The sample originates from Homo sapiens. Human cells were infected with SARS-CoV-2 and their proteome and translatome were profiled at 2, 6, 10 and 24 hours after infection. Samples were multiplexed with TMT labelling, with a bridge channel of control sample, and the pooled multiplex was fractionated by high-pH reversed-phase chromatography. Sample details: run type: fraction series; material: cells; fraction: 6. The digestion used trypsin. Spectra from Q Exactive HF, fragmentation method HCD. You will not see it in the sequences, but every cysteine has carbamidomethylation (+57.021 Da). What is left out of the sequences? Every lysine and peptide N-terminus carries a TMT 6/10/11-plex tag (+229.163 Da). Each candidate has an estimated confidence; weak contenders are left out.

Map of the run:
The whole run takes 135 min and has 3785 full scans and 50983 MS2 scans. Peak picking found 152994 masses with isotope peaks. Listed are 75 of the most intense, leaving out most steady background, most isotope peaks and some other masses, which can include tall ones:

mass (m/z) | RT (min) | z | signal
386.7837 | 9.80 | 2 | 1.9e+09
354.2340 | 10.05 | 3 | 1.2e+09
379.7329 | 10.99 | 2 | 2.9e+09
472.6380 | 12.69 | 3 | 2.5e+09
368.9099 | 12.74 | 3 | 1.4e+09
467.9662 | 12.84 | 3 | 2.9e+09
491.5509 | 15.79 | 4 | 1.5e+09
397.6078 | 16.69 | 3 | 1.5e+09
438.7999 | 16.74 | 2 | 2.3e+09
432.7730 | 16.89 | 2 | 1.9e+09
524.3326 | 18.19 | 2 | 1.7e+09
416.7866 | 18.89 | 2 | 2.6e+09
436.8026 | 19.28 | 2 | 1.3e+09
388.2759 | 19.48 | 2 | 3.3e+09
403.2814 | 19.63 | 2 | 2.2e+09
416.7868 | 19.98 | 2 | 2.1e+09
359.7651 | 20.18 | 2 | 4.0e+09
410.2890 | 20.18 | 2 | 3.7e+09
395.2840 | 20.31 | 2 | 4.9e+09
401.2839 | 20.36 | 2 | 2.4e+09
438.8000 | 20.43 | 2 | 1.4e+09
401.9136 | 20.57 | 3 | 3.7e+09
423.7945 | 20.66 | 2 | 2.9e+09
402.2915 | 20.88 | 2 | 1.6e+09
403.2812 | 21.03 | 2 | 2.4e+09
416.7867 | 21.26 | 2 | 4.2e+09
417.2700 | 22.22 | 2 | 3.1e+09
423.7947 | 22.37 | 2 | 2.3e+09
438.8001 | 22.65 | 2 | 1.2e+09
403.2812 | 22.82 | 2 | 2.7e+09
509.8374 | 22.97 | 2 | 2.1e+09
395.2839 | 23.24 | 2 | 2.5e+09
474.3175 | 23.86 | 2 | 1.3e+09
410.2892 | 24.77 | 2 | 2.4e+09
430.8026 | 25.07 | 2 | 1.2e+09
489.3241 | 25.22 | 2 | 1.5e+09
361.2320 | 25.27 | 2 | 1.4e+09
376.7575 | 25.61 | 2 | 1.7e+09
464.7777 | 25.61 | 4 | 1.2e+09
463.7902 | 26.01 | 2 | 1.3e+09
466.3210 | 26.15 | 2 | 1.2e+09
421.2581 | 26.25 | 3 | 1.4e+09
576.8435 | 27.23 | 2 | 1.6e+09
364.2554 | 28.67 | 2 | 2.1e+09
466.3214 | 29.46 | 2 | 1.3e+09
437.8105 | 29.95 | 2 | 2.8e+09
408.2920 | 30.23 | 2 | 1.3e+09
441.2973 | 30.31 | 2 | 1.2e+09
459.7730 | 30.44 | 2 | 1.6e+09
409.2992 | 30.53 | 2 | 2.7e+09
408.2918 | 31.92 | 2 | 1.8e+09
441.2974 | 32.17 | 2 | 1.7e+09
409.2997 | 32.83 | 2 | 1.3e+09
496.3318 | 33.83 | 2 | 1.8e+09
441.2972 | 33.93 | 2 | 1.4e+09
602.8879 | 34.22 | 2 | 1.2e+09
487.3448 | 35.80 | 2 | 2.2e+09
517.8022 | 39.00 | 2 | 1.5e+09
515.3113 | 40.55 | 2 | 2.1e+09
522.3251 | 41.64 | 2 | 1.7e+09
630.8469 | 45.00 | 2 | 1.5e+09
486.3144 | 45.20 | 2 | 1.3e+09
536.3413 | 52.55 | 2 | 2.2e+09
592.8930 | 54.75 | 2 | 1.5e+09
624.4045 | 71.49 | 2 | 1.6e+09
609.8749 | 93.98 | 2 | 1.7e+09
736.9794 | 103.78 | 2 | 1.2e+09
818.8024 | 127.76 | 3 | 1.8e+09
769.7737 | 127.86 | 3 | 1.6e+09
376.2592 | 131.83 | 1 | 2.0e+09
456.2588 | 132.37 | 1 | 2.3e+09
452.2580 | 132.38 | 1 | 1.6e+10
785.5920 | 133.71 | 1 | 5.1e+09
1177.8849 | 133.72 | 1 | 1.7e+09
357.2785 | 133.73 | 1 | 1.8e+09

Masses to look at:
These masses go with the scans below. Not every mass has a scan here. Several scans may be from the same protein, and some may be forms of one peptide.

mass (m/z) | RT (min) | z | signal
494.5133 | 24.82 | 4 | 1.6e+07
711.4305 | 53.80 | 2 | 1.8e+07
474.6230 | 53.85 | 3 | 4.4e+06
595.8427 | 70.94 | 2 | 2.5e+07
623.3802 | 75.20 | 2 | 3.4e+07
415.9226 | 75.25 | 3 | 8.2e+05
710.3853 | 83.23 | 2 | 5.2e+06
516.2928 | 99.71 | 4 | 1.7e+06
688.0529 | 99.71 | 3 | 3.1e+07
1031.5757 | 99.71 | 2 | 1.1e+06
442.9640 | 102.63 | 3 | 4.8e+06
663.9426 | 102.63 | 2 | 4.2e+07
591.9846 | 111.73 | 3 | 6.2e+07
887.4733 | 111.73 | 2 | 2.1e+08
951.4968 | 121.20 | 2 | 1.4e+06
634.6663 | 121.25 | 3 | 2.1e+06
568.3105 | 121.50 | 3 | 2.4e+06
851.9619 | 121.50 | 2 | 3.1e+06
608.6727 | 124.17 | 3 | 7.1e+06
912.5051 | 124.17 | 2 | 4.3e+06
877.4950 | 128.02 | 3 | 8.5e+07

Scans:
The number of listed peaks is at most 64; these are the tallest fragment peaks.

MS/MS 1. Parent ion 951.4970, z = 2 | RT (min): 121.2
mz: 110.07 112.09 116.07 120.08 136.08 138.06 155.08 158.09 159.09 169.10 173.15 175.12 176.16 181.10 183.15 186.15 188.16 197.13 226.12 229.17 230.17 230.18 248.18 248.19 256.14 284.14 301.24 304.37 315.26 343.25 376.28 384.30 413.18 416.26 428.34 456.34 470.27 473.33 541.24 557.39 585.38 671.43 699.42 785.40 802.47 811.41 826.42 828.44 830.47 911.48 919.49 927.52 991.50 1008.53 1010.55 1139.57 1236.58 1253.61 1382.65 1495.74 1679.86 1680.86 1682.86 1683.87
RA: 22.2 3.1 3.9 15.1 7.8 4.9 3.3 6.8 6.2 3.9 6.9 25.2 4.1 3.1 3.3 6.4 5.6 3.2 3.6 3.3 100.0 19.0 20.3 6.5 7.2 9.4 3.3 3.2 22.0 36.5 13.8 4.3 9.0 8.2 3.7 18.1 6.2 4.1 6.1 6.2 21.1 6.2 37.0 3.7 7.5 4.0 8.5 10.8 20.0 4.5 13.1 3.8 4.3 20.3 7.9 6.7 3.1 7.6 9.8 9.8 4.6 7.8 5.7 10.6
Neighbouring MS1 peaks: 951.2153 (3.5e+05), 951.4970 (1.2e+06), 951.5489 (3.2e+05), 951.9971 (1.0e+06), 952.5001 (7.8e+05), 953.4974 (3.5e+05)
Peptide: LLENMPM[Oxidation]PWEQIR
How sure: 0.99
From: Pre-mRNA-processing-splicing factor 8 (PRPF8, Q6P2Q9)
Annotated peaks:
| m/z | ion |
|---|---|
| 175.12 | y1 |
| 416.26 | y3 |
| 828.44 | y6 |
| 343.25 | b1 |
| 456.34 | b2 |
| 585.38 | b3 |
| 699.42 | b4 |
| 830.47 | b5 |
| 927.52 | b6 |
| 158.09 | y1-NH3 |
| 811.41 | y6-NH3 |
| 911.48 | y7-CH4SO |
| 1008.53 | y8-CH4SO |
| 1139.57 | y9-CH4SO |
| 1253.61 | y10-CH4SO |
| 1382.65 | y11-CH4SO |
| 1495.74 | y12-CH4SO |
| 1010.55 | b7-CH4SO |
| 315.26 | a1 |
| 428.34 | a2 |
| 557.39 | a3 |
| 671.43 | a4 |
| 802.47 | a5 |
| 919.49 | prec-CH4SO++ |
| 413.18 | internal PWE |
| 541.24 | internal PWEQ |
| 112.09 | imm(R-NH3) |
| 159.09 | imm(W) |
| 230.17 | cleaved tag |

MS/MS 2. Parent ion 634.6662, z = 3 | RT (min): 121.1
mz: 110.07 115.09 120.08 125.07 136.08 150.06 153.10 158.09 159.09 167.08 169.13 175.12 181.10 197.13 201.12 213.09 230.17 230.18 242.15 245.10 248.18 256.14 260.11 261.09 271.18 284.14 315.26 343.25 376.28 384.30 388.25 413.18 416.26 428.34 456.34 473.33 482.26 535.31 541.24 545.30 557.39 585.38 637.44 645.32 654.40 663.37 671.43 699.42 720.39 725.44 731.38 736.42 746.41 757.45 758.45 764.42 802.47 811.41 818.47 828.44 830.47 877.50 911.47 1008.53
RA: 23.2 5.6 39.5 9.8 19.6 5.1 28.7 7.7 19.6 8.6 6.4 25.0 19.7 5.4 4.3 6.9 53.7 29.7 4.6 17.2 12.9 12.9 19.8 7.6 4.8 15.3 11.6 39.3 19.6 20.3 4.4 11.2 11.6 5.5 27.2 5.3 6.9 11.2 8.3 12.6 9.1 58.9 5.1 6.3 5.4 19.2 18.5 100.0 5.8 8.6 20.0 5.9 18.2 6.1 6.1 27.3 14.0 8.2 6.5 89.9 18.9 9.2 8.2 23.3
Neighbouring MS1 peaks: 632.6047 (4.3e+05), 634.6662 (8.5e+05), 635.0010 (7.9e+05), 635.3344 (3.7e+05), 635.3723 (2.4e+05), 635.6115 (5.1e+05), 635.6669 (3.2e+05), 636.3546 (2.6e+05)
Same neutral mass as scan 1, in a different charge state and at about the same time. Shared peaks include that scan's b1, b2, b3, b4, b5, y1, y3 and y6.
Peptide: LLENMPM[Oxidation]PWEQIR
How sure: 0.98
From: Pre-mRNA-processing-splicing factor 8 (PRPF8, Q6P2Q9)
Annotated peaks:
| m/z | ion |
|---|---|
| 175.12 | y1 |
| 416.26 | y3 |
| 545.30 | y4 |
| 731.38 | y5 |
| 828.44 | y6 |
| 343.25 | b1 |
| 456.34 | b2 |
| 585.38 | b3 |
| 699.42 | b4 |
| 830.47 | b5 |
| 158.09 | y1-NH3 |
| 271.18 | y2-NH3 |
| 811.41 | y6-NH3 |
| 911.47 | y7-CH4SO |
| 1008.53 | y8-CH4SO |
| 315.26 | a1 |
| 428.34 | a2 |
| 557.39 | a3 |
| 671.43 | a4 |
| 802.47 | a5 |
| 242.15 | internal QI |
| 245.10 | internal PM[Oxidation] |
| 256.14 | internal PW-CO |
| 284.14 | internal PW |
| 413.18 | internal PWE |
| 541.24 | internal PWEQ |
| 159.09 | imm(W) |
| 230.17 | cleaved tag |

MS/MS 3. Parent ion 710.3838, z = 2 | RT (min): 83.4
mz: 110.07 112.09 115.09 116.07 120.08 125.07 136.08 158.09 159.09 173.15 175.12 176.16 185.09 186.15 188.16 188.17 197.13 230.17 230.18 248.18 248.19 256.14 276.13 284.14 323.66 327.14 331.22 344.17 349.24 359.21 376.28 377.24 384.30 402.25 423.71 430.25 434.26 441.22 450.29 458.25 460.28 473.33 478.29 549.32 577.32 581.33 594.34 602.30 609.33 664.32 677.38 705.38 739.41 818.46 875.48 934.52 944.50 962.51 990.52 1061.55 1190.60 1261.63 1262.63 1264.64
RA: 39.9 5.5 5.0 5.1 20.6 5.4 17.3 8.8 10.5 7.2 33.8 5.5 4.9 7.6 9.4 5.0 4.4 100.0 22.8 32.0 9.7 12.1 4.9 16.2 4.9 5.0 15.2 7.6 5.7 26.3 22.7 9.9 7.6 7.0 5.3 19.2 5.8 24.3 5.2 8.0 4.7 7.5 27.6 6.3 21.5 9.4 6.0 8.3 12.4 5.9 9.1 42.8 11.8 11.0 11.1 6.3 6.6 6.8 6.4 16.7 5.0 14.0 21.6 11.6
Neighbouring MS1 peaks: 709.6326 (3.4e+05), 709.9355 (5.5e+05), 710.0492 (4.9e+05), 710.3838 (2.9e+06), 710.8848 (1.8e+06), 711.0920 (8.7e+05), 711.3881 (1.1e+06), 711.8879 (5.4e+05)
Peptide: Q[Deamidated]AFQIGSPWR
How sure: 0.99
From: Aldehyde dehydrogenase 1A1 (ALDH1A1, P00352)
Annotated peaks:
| m/z | ion |
|---|---|
| 175.12 | y1 |
| 458.25 | y3 |
| 602.30 | y5 |
| 990.52 | y8 |
| 1061.55 | y9 |
| 359.21 | b1 |
| 430.25 | b2 |
| 577.32 | b3 |
| 705.38 | b4 |
| 818.46 | b5 |
| 875.48 | b6 |
| 962.51 | b7 |
| 158.09 | y1-NH3 |
| 344.17 | y2-NH3 |
| 441.22 | y3-NH3 |
| 944.50 | b7-H2O |
| 331.22 | a1 |
| 402.25 | a2 |
| 549.32 | a3 |
| 677.38 | a4 |
| 934.52 | a7 |
| 112.09 | imm(R-NH3) |
| 120.08 | imm(F) |
| 159.09 | imm(W) |
| 230.17 | cleaved tag |

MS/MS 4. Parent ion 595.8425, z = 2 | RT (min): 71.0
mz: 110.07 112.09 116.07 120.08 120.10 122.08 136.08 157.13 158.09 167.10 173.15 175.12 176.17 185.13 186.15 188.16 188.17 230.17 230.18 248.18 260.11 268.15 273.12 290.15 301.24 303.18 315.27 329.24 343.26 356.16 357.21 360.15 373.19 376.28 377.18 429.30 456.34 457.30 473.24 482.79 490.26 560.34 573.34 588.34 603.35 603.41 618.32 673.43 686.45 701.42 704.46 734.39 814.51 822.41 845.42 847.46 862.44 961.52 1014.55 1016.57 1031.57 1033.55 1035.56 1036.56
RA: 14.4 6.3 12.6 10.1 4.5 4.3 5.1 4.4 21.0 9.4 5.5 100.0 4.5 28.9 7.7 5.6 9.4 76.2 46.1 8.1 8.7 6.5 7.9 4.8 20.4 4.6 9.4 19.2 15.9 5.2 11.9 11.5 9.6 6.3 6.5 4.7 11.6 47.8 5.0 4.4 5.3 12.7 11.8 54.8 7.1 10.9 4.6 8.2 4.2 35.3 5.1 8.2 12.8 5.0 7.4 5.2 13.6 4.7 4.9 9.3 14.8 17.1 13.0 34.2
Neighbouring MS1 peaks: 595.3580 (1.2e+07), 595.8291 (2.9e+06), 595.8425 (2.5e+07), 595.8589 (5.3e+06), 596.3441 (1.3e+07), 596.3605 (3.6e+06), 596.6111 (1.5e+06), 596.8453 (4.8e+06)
Peptide: VQMLLSDR
How sure: 0.99
From: Pre-mRNA-processing-splicing factor 8 (PRPF8, Q6P2Q9)
Annotated peaks:
| m/z | ion |
|---|---|
| 175.12 | y1 |
| 290.15 | y2 |
| 377.18 | y3 |
| 490.26 | y4 |
| 603.35 | y5 |
| 734.39 | y6 |
| 862.44 | y7 |
| 329.24 | b1 |
| 457.30 | b2 |
| 588.34 | b3 |
| 701.42 | b4 |
| 814.51 | b5 |
| 1016.57 | b7 |
| 158.09 | y1-NH3 |
| 273.12 | y2-NH3 |
| 360.15 | y3-NH3 |
| 473.24 | y4-NH3 |
| 845.42 | y7-NH3 |
| 301.24 | a1 |
| 429.30 | a2 |
| 560.34 | a3 |
| 673.43 | a4 |
| 260.11 | internal QM |
| 373.19 | internal QML |
| 112.09 | imm(R-NH3) |
| 230.17 | cleaved tag |

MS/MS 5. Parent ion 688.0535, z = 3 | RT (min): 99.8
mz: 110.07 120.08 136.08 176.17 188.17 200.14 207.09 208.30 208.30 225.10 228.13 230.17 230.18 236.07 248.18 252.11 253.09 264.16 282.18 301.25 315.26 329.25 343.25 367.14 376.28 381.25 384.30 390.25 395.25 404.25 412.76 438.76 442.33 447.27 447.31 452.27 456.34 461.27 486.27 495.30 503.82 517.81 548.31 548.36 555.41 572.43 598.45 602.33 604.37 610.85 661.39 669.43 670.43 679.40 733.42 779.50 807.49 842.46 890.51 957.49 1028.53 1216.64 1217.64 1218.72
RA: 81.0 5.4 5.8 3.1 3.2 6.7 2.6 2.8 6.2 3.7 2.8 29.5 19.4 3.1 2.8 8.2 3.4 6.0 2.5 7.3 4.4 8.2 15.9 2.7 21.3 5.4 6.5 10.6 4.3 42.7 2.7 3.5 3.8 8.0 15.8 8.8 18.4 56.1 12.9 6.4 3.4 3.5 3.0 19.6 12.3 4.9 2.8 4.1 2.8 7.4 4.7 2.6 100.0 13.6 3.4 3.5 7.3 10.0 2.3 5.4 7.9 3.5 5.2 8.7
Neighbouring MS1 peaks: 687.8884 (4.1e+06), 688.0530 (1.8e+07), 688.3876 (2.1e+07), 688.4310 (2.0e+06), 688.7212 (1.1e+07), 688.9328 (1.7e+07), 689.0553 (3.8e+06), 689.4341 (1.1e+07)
Peptide: LIVDHNIADYMTAK
How sure: 0.99
From: Pre-mRNA-processing-splicing factor 8 (PRPF8, Q6P2Q9)
Annotated peaks:
| m/z | ion |
|---|---|
| 376.28 | y1 |
| 447.31 | y2 |
| 548.36 | y3 |
| 679.40 | y4 |
| 842.46 | y5 |
| 957.49 | y6 |
| 1028.53 | y7 |
| 343.25 | b1 |
| 456.34 | b2 |
| 555.41 | b3 |
| 670.43 | b4 |
| 807.49 | b5 |
| 404.25 | b5++ |
| 461.27 | b6++ |
| 517.81 | b7++ |
| 610.85 | b9++ |
| 661.39 | y4-H2O |
| 395.25 | b5-H2O++ |
| 452.27 | b6-H2O++ |
| 602.33 | b9-NH3++ |
| 315.26 | a1 |
| 779.50 | a5 |
| 200.14 | internal NI-CO |
| 225.10 | internal DH-CO |
| 228.13 | internal NI |
| 252.11 | internal HN |
| 253.09 | internal DH |
| 367.14 | internal DHN |
| 110.07 | imm(H) |
| 136.08 | imm(Y) |
| 230.17 | cleaved tag |

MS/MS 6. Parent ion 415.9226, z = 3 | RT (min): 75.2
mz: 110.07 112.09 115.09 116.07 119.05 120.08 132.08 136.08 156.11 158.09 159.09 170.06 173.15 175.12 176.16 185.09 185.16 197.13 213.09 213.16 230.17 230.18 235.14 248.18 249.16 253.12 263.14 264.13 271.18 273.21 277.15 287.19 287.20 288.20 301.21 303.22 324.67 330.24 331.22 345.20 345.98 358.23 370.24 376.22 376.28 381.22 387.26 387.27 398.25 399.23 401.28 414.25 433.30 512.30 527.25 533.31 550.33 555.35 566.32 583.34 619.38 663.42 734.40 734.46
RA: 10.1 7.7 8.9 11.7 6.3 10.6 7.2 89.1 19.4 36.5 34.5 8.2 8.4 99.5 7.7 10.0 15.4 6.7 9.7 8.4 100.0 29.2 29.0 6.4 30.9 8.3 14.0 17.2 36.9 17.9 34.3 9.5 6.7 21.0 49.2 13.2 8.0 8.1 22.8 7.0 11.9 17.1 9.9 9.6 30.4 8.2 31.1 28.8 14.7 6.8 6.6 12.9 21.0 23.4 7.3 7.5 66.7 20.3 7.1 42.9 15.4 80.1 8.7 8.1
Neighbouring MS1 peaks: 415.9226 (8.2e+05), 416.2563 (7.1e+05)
Peptide: ANPALYVLR
How sure: 0.99
From: Pre-mRNA-processing-splicing factor 8 (PRPF8, Q6P2Q9)
Annotated peaks:
| m/z | ion |
|---|---|
| 175.12 | y1 |
| 288.20 | y2 |
| 387.27 | y3 |
| 550.33 | y4 |
| 663.42 | y5 |
| 734.46 | y6 |
| 301.21 | b1 |
| 512.30 | b3 |
| 583.34 | b4 |
| 158.09 | y1-NH3 |
| 271.18 | y2-NH3 |
| 370.24 | y3-NH3 |
| 533.31 | y4-NH3 |
| 566.32 | b4-NH3 |
| 273.21 | a1 |
| 387.26 | a2 |
| 555.35 | a4 |
| 185.16 | internal VL-CO |
| 213.16 | internal VL |
| 235.14 | internal YV-CO |
| 249.16 | internal LY-CO |
| 263.14 | internal YV |
| 277.15 | internal LY |
| 376.22 | internal LYV |
| 112.09 | imm(R-NH3) |
| 136.08 | imm(Y) |
| 230.17 | cleaved tag |

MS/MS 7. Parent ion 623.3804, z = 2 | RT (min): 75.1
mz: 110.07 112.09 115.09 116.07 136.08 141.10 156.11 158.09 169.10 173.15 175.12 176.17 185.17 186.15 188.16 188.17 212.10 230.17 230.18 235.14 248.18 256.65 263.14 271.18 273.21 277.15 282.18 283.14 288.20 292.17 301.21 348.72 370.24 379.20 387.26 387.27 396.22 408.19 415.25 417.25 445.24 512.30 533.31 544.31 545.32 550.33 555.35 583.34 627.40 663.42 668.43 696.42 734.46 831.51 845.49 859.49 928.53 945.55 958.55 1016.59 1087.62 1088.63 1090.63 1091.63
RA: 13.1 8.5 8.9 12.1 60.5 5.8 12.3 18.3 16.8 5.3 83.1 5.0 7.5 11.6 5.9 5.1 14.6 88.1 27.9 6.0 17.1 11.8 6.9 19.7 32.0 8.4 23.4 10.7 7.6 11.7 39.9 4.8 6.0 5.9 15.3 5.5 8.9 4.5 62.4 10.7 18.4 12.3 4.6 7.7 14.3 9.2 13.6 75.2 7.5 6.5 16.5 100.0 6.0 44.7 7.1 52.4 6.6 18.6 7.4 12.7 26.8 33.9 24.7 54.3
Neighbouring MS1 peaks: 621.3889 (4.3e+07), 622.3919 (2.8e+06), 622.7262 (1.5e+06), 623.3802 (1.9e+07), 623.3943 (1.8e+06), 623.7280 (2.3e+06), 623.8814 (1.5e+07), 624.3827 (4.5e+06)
Same neutral mass as scan 6, at another charge and at about the same time. The peaks in common include that scan's b3, b4, y1, y2, y3, y4, y5 and y6.
Peptide: ANPALYVLR
How sure: 0.99
From: Pre-mRNA-processing-splicing factor 8 (PRPF8, Q6P2Q9)
Annotated peaks:
| m/z | ion |
|---|---|
| 175.12 | y1 |
| 288.20 | y2 |
| 387.27 | y3 |
| 550.33 | y4 |
| 663.42 | y5 |
| 734.46 | y6 |
| 831.51 | y7 |
| 945.55 | y8 |
| 301.21 | b1 |
| 415.25 | b2 |
| 512.30 | b3 |
| 583.34 | b4 |
| 696.42 | b5 |
| 859.49 | b6 |
| 958.55 | b7 |
| 158.09 | y1-NH3 |
| 271.18 | y2-NH3 |
| 370.24 | y3-NH3 |
| 533.31 | y4-NH3 |
| 928.53 | y8-NH3 |
| 273.21 | a1 |
| 387.26 | a2 |
| 555.35 | a4 |
| 668.43 | a5 |
| 141.10 | internal PA-CO |
| 169.10 | internal PA |
| 212.10 | internal NP |
| 235.14 | internal YV-CO |
| 263.14 | internal YV |
| 277.15 | internal LY |
| 282.18 | internal PAL |
| 283.14 | internal NPA |
| 396.22 | internal NPAL |
| 445.24 | internal PALY |
| 544.31 | internal PALYV |
| 112.09 | imm(R-NH3) |
| 136.08 | imm(Y) |
| 230.17 | cleaved tag |

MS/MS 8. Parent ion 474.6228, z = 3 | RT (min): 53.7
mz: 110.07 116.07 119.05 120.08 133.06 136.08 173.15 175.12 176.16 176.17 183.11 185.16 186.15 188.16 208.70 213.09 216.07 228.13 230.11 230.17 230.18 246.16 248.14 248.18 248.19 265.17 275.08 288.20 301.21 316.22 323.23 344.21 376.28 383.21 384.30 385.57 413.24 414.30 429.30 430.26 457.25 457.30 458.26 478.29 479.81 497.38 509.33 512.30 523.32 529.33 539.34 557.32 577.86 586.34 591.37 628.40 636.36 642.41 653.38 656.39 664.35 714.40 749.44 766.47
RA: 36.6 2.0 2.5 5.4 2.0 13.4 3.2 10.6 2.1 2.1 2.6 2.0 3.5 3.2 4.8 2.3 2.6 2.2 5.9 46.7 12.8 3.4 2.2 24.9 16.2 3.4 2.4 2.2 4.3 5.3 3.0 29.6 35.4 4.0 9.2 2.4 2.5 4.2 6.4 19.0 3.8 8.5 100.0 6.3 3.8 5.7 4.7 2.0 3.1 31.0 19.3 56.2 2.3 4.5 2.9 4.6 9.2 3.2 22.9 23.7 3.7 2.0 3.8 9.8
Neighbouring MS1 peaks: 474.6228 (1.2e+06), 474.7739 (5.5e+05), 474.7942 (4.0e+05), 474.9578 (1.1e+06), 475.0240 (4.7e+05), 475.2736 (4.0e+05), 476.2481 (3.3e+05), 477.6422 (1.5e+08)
Peptide: NNVVINYK
How sure: 0.99
From: Pre-mRNA-processing-splicing factor 8 (PRPF8, Q6P2Q9)
Annotated peaks:
| m/z | ion |
|---|---|
| 376.28 | y1 |
| 539.34 | y2 |
| 653.38 | y3 |
| 766.47 | y4 |
| 344.21 | b1 |
| 458.26 | b2 |
| 557.32 | b3 |
| 656.39 | b4 |
| 636.36 | y3-NH3 |
| 749.44 | y4-NH3 |
| 316.22 | a1 |
| 430.26 | a2 |
| 529.33 | a3 |
| 628.40 | a4 |
| 228.13 | internal IN |
| 136.08 | imm(Y) |
| 230.17 | cleaved tag |

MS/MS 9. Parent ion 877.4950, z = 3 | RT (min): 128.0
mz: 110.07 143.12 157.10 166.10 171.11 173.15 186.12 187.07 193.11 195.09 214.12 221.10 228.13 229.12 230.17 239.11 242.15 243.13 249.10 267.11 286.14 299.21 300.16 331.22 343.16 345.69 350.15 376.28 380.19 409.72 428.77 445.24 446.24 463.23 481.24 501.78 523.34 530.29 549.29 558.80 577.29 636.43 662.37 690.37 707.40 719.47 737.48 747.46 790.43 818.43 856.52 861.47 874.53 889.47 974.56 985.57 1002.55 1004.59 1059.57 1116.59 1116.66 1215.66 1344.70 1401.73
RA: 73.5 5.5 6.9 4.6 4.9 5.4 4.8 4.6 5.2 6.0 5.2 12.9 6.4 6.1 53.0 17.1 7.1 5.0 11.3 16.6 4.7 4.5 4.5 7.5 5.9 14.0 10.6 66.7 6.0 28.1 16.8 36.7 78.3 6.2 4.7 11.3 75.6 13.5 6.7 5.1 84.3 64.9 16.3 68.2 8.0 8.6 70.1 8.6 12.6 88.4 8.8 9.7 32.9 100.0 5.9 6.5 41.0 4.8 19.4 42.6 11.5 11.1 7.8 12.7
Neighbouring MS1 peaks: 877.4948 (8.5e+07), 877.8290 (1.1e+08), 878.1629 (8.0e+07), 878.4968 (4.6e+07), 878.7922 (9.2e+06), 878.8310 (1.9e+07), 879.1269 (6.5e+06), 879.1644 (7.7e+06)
Peptide: TDMIQALGGVEGILEHTLFK
How sure: 0.99
From: Pre-mRNA-processing-splicing factor 8 (PRPF8, Q6P2Q9)
Annotated peaks:
| m/z | ion |
|---|---|
| 376.28 | y1 |
| 523.34 | y2 |
| 636.43 | y3 |
| 737.48 | y4 |
| 874.53 | y5 |
| 1116.66 | y7 |
| 331.22 | b1 |
| 446.24 | b2 |
| 577.29 | b3 |
| 690.37 | b4 |
| 818.43 | b5 |
| 889.47 | b6 |
| 1002.55 | b7 |
| 1059.57 | b8 |
| 1116.59 | b9 |
| 1215.66 | b10 |
| 1344.70 | b11 |
| 1401.73 | b12 |
| 719.47 | y4-H2O |
| 856.52 | y5-H2O |
| 428.77 | y5-H2O++ |
| 985.57 | y6-H2O |
| 549.29 | a3 |
| 662.37 | a4 |
| 790.43 | a5 |
| 861.47 | a6 |
| 974.56 | a7 |
| 143.12 | internal LG-CO |
| 157.10 | internal GV |
| 171.11 | internal LG |
| 187.07 | internal EG |
| 214.12 | internal GGV |
| 221.10 | internal HT-H2O |
| 228.13 | internal LGG |
| 229.12 | internal VE |
| 239.11 | internal HT |
| 242.15 | internal IQ |
| 243.13 | internal LE |
| 249.10 | internal EH-H2O |
| 267.11 | internal EH |
| 286.14 | internal GVE |
| 300.16 | internal EGI |
| 343.16 | internal GGVE |
| 380.19 | internal LEH |
| 481.24 | internal LEHT |
| 110.07 | imm(H) |
| 230.17 | cleaved tag |

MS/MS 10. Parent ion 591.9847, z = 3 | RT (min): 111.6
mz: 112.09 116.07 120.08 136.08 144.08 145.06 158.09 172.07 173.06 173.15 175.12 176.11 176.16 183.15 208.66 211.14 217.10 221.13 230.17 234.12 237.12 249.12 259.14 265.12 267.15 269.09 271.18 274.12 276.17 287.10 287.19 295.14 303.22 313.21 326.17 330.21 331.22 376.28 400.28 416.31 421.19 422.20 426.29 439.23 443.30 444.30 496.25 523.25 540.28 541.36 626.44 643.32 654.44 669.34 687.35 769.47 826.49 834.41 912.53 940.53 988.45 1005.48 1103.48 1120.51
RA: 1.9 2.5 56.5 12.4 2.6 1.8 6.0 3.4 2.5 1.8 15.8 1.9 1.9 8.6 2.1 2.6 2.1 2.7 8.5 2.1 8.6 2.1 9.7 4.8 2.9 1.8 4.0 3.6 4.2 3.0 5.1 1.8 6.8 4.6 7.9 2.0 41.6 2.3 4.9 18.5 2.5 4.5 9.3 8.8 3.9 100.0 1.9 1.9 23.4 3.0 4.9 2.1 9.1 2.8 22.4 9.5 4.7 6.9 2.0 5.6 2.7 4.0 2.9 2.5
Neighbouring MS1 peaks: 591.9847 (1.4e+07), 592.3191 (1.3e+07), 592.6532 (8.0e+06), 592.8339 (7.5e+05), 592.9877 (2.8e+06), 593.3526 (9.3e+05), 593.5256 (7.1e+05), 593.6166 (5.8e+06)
Peptide: TIPIDGNFFTYTR
How sure: 0.99
From: Aldehyde dehydrogenase 1A1 (ALDH1A1, P00352)
Annotated peaks:
| m/z | ion |
|---|---|
| 175.12 | y1 |
| 276.17 | y2 |
| 439.23 | y3 |
| 540.28 | y4 |
| 687.35 | y5 |
| 834.41 | y6 |
| 1005.48 | y8 |
| 1120.51 | y9 |
| 331.22 | b1 |
| 444.30 | b2 |
| 541.36 | b3 |
| 654.44 | b4 |
| 769.47 | b5 |
| 826.49 | b6 |
| 940.53 | b7 |
| 158.09 | y1-NH3 |
| 259.14 | y2-NH3 |
| 422.20 | y3-NH3 |
| 523.25 | y4-NH3 |
| 669.34 | y5-H2O |
| 988.45 | y8-NH3 |
| 1103.48 | y9-NH3 |
| 426.29 | b2-H2O |
| 303.22 | a1 |
| 416.31 | a2 |
| 626.44 | a4 |
| 912.53 | a7 |
| 144.08 | internal GN-CO |
| 145.06 | internal DG-CO |
| 172.07 | internal GN |
| 173.06 | internal DG |
| 183.15 | internal IP-CO |
| 211.14 | internal IP |
| 221.13 | internal FT-CO |
| 237.12 | internal TY-CO |
| 249.12 | internal FT |
| 265.12 | internal TY |
| 267.15 | internal FF-CO |
| 287.10 | internal DGN |
| 295.14 | internal FF |
| 326.17 | internal PID |
| 112.09 | imm(R-NH3) |
| 120.08 | imm(F) |
| 136.08 | imm(Y) |
| 230.17 | cleaved tag |

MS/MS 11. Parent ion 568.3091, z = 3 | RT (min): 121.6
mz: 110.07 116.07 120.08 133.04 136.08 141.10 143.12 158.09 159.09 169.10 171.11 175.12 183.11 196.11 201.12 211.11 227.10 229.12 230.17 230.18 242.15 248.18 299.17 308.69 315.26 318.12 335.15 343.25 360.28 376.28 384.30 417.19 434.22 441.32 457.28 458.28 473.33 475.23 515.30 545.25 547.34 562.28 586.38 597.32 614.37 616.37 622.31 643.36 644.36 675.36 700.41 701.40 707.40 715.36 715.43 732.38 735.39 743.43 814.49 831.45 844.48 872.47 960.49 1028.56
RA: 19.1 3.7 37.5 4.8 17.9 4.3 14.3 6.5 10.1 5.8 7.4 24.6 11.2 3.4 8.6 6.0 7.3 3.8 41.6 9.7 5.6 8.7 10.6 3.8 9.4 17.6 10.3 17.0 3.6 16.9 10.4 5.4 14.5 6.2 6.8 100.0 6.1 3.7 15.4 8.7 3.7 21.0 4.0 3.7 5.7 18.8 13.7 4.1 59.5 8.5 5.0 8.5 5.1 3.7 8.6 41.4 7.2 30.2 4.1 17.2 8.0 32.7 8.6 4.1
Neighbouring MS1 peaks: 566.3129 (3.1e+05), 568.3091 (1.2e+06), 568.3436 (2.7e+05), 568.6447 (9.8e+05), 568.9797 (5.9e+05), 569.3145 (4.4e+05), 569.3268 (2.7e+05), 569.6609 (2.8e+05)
Peptide: LDWVEVGLQVCR
How sure: 0.99
From: Pre-mRNA-processing-splicing factor 8 (PRPF8, Q6P2Q9)
Annotated peaks:
| m/z | ion |
|---|---|
| 175.12 | y1 |
| 335.15 | y2 |
| 434.22 | y3 |
| 562.28 | y4 |
| 675.36 | y5 |
| 732.38 | y6 |
| 831.45 | y7 |
| 960.49 | y8 |
| 343.25 | b1 |
| 458.28 | b2 |
| 644.36 | b3 |
| 743.43 | b4 |
| 872.47 | b5 |
| 1028.56 | b7 |
| 158.09 | y1-NH3 |
| 318.12 | y2-NH3 |
| 417.19 | y3-NH3 |
| 545.25 | y4-NH3 |
| 715.36 | y6-NH3 |
| 315.26 | a1 |
| 616.37 | a3 |
| 715.43 | a4 |
| 844.48 | a5 |
| 143.12 | internal GL-CO |
| 171.11 | internal GL |
| 201.12 | internal VE-CO |
| 211.11 | internal VE-H2O |
| 229.12 | internal VE |
| 242.15 | internal LQ |
| 299.17 | internal GLQ |
| 133.04 | imm(C(cam)) |
| 159.09 | imm(W) |
| 230.17 | cleaved tag |

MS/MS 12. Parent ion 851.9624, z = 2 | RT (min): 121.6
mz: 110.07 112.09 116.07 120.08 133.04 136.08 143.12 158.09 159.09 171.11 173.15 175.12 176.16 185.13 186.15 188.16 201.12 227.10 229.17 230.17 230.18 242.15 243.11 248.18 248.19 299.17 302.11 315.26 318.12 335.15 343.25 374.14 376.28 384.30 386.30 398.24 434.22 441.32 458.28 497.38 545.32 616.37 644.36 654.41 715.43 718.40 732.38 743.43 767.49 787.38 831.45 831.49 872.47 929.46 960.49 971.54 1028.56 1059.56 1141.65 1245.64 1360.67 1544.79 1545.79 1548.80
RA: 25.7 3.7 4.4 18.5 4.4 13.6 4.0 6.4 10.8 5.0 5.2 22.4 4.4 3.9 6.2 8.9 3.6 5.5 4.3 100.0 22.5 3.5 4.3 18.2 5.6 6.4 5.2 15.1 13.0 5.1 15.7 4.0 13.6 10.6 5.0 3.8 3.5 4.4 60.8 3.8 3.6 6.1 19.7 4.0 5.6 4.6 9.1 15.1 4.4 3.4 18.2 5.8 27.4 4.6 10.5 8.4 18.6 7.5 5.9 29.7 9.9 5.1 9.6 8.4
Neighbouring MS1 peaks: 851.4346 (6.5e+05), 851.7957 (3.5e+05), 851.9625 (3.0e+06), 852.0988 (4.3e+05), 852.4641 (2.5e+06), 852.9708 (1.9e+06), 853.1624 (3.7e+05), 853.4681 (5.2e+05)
The same neutral mass as scan 11, at another charge and at about the same time. The peaks in common include that scan's b5, b7, y1, y2, y3, y6, y7 and y8.
Peptide: LDWVEVGLQVCR
How sure: 0.99
From: Pre-mRNA-processing-splicing factor 8 (PRPF8, Q6P2Q9)
Annotated peaks:
| m/z | ion |
|---|---|
| 175.12 | y1 |
| 335.15 | y2 |
| 434.22 | y3 |
| 732.38 | y6 |
| 831.45 | y7 |
| 960.49 | y8 |
| 1059.56 | y9 |
| 1245.64 | y10 |
| 1360.67 | y11 |
| 343.25 | b1 |
| 458.28 | b2 |
| 644.36 | b3 |
| 743.43 | b4 |
| 872.47 | b5 |
| 971.54 | b6 |
| 1028.56 | b7 |
| 1141.65 | b8 |
| 158.09 | y1-NH3 |
| 318.12 | y2-NH3 |
| 315.26 | a1 |
| 616.37 | a3 |
| 715.43 | a4 |
| 143.12 | internal GL-CO |
| 171.11 | internal GL |
| 242.15 | internal LQ |
| 299.17 | internal GLQ |
| 302.11 | internal DW |
| 398.24 | internal VGLQ |
| 112.09 | imm(R-NH3) |
| 133.04 | imm(C(cam)) |
| 159.09 | imm(W) |
| 230.17 | cleaved tag |

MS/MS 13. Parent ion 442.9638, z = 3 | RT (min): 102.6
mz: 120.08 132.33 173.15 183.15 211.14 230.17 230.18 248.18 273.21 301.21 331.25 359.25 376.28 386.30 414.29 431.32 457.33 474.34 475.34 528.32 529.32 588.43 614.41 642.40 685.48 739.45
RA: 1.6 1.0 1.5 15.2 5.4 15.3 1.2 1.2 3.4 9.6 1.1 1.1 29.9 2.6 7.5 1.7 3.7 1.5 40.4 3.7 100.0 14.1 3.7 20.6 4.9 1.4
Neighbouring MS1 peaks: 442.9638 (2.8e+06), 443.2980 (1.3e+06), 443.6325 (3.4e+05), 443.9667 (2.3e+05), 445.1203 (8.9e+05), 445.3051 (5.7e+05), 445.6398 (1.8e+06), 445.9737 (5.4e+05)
Peptide: ALDIPLVK
How sure: 0.99
From: Pre-mRNA-processing-splicing factor 8 (PRPF8, Q6P2Q9)
Annotated peaks:
| m/z | ion |
|---|---|
| 376.28 | y1 |
| 475.34 | y2 |
| 588.43 | y3 |
| 685.48 | y4 |
| 301.21 | b1 |
| 414.29 | b2 |
| 529.32 | b3 |
| 642.40 | b4 |
| 739.45 | b5 |
| 359.25 | y1-NH3 |
| 457.33 | y2-H2O |
| 273.21 | a1 |
| 386.30 | a2 |
| 614.41 | a4 |
| 183.15 | internal IP-CO |
| 211.14 | internal IP |
| 230.17 | cleaved tag |

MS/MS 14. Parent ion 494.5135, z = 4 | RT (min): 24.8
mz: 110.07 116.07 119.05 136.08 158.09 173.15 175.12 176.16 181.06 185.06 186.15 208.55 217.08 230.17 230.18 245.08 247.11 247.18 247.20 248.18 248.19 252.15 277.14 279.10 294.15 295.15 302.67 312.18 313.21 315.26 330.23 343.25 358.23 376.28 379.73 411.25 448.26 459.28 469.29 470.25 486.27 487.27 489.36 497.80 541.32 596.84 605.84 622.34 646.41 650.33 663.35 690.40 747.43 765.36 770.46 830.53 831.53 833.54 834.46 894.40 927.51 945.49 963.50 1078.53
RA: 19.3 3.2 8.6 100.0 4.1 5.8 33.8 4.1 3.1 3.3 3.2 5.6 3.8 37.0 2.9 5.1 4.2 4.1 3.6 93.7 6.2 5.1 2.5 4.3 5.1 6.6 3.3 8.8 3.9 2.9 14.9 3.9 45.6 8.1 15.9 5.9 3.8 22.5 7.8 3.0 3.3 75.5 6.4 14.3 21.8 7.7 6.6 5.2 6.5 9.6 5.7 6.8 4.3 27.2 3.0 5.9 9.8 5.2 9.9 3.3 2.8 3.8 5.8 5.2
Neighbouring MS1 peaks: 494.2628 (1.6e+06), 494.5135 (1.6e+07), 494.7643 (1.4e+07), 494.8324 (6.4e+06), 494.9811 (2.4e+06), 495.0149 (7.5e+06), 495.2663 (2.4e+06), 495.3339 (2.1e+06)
Peptide: unassigned

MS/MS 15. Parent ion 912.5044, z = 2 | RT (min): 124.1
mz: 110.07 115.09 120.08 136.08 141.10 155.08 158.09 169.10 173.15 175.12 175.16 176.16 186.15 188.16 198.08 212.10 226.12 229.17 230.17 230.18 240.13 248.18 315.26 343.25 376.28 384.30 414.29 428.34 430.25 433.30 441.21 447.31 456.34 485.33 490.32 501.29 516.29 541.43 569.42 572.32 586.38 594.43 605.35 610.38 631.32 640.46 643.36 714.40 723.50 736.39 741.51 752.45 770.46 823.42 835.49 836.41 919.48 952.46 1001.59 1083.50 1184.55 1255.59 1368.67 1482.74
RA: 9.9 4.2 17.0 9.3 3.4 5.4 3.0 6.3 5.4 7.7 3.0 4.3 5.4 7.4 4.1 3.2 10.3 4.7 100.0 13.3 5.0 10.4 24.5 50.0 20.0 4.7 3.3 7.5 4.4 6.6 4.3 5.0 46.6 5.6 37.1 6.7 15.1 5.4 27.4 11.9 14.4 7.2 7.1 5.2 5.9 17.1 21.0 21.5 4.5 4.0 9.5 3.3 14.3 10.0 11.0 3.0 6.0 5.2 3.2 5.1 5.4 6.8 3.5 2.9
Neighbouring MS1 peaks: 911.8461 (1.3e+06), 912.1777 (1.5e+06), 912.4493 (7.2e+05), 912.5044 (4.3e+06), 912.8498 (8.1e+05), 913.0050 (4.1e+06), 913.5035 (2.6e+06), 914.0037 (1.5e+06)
Peptide: LLLATMESMN[Deamidated]GGK
How sure: 0.99
From: Aldehyde dehydrogenase 1A1 (ALDH1A1, P00352)
Annotated peaks:
| m/z | ion |
|---|---|
| 376.28 | y1 |
| 433.30 | y2 |
| 490.32 | y3 |
| 605.35 | y4 |
| 736.39 | y5 |
| 823.42 | y6 |
| 952.46 | y7 |
| 1083.50 | y8 |
| 1184.55 | y9 |
| 1255.59 | y10 |
| 1368.67 | y11 |
| 343.25 | b1 |
| 456.34 | b2 |
| 569.42 | b3 |
| 640.46 | b4 |
| 741.51 | b5 |
| 1001.59 | b7 |
| 723.50 | b5-H2O |
| 315.26 | a1 |
| 428.34 | a2 |
| 541.43 | a3 |
| 230.17 | cleaved tag |

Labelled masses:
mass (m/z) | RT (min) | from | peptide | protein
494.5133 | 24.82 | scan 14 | unlabelled | -
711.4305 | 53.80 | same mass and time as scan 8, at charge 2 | NNVVINYK | PRPF8
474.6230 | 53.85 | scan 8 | NNVVINYK | PRPF8
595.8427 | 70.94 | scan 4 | VQMLLSDR | PRPF8
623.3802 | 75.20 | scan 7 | ANPALYVLR | PRPF8
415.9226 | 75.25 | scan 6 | ANPALYVLR | PRPF8
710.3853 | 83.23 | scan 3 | Q[Deamidated]AFQIGSPWR | ALDH1A1
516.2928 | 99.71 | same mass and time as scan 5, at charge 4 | LIVDHNIADYMTAK | PRPF8
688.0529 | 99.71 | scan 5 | LIVDHNIADYMTAK | PRPF8
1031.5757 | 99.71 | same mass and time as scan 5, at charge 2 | LIVDHNIADYMTAK | PRPF8
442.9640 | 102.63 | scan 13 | ALDIPLVK | PRPF8
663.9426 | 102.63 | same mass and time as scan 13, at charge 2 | ALDIPLVK | PRPF8
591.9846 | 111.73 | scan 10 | TIPIDGNFFTYTR | ALDH1A1
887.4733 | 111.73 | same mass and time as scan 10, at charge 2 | TIPIDGNFFTYTR | ALDH1A1
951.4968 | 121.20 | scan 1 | LLENMPM[Oxidation]PWEQIR | PRPF8
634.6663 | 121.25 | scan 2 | LLENMPM[Oxidation]PWEQIR | PRPF8
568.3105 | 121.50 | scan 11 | LDWVEVGLQVCR | PRPF8
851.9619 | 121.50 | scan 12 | LDWVEVGLQVCR | PRPF8
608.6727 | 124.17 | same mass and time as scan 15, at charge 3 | LLLATMESMN[Deamidated]GGK | ALDH1A1
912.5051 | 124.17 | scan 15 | LLLATMESMN[Deamidated]GGK | ALDH1A1
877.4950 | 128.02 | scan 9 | TDMIQALGGVEGILEHTLFK | PRPF8

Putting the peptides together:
- Scans 1, 2, 4, 5, 6, 7, 8, 9, 11, 12 and 13: 8 peptides of Pre-mRNA-processing-splicing factor 8 (PRPF8, Q6P2Q9). These scans cover residues 102-114, 421-428, 487-498, 999-1020, 1472-1491, 1736-1744 and 2259-2266 of its 2335 residues.
- Scans 3, 10 and 15: 3 peptides of Aldehyde dehydrogenase 1A1 (ALDH1A1, P00352). These scans cover residues 69-78, 101-113 and 144-156 of its 501 residues.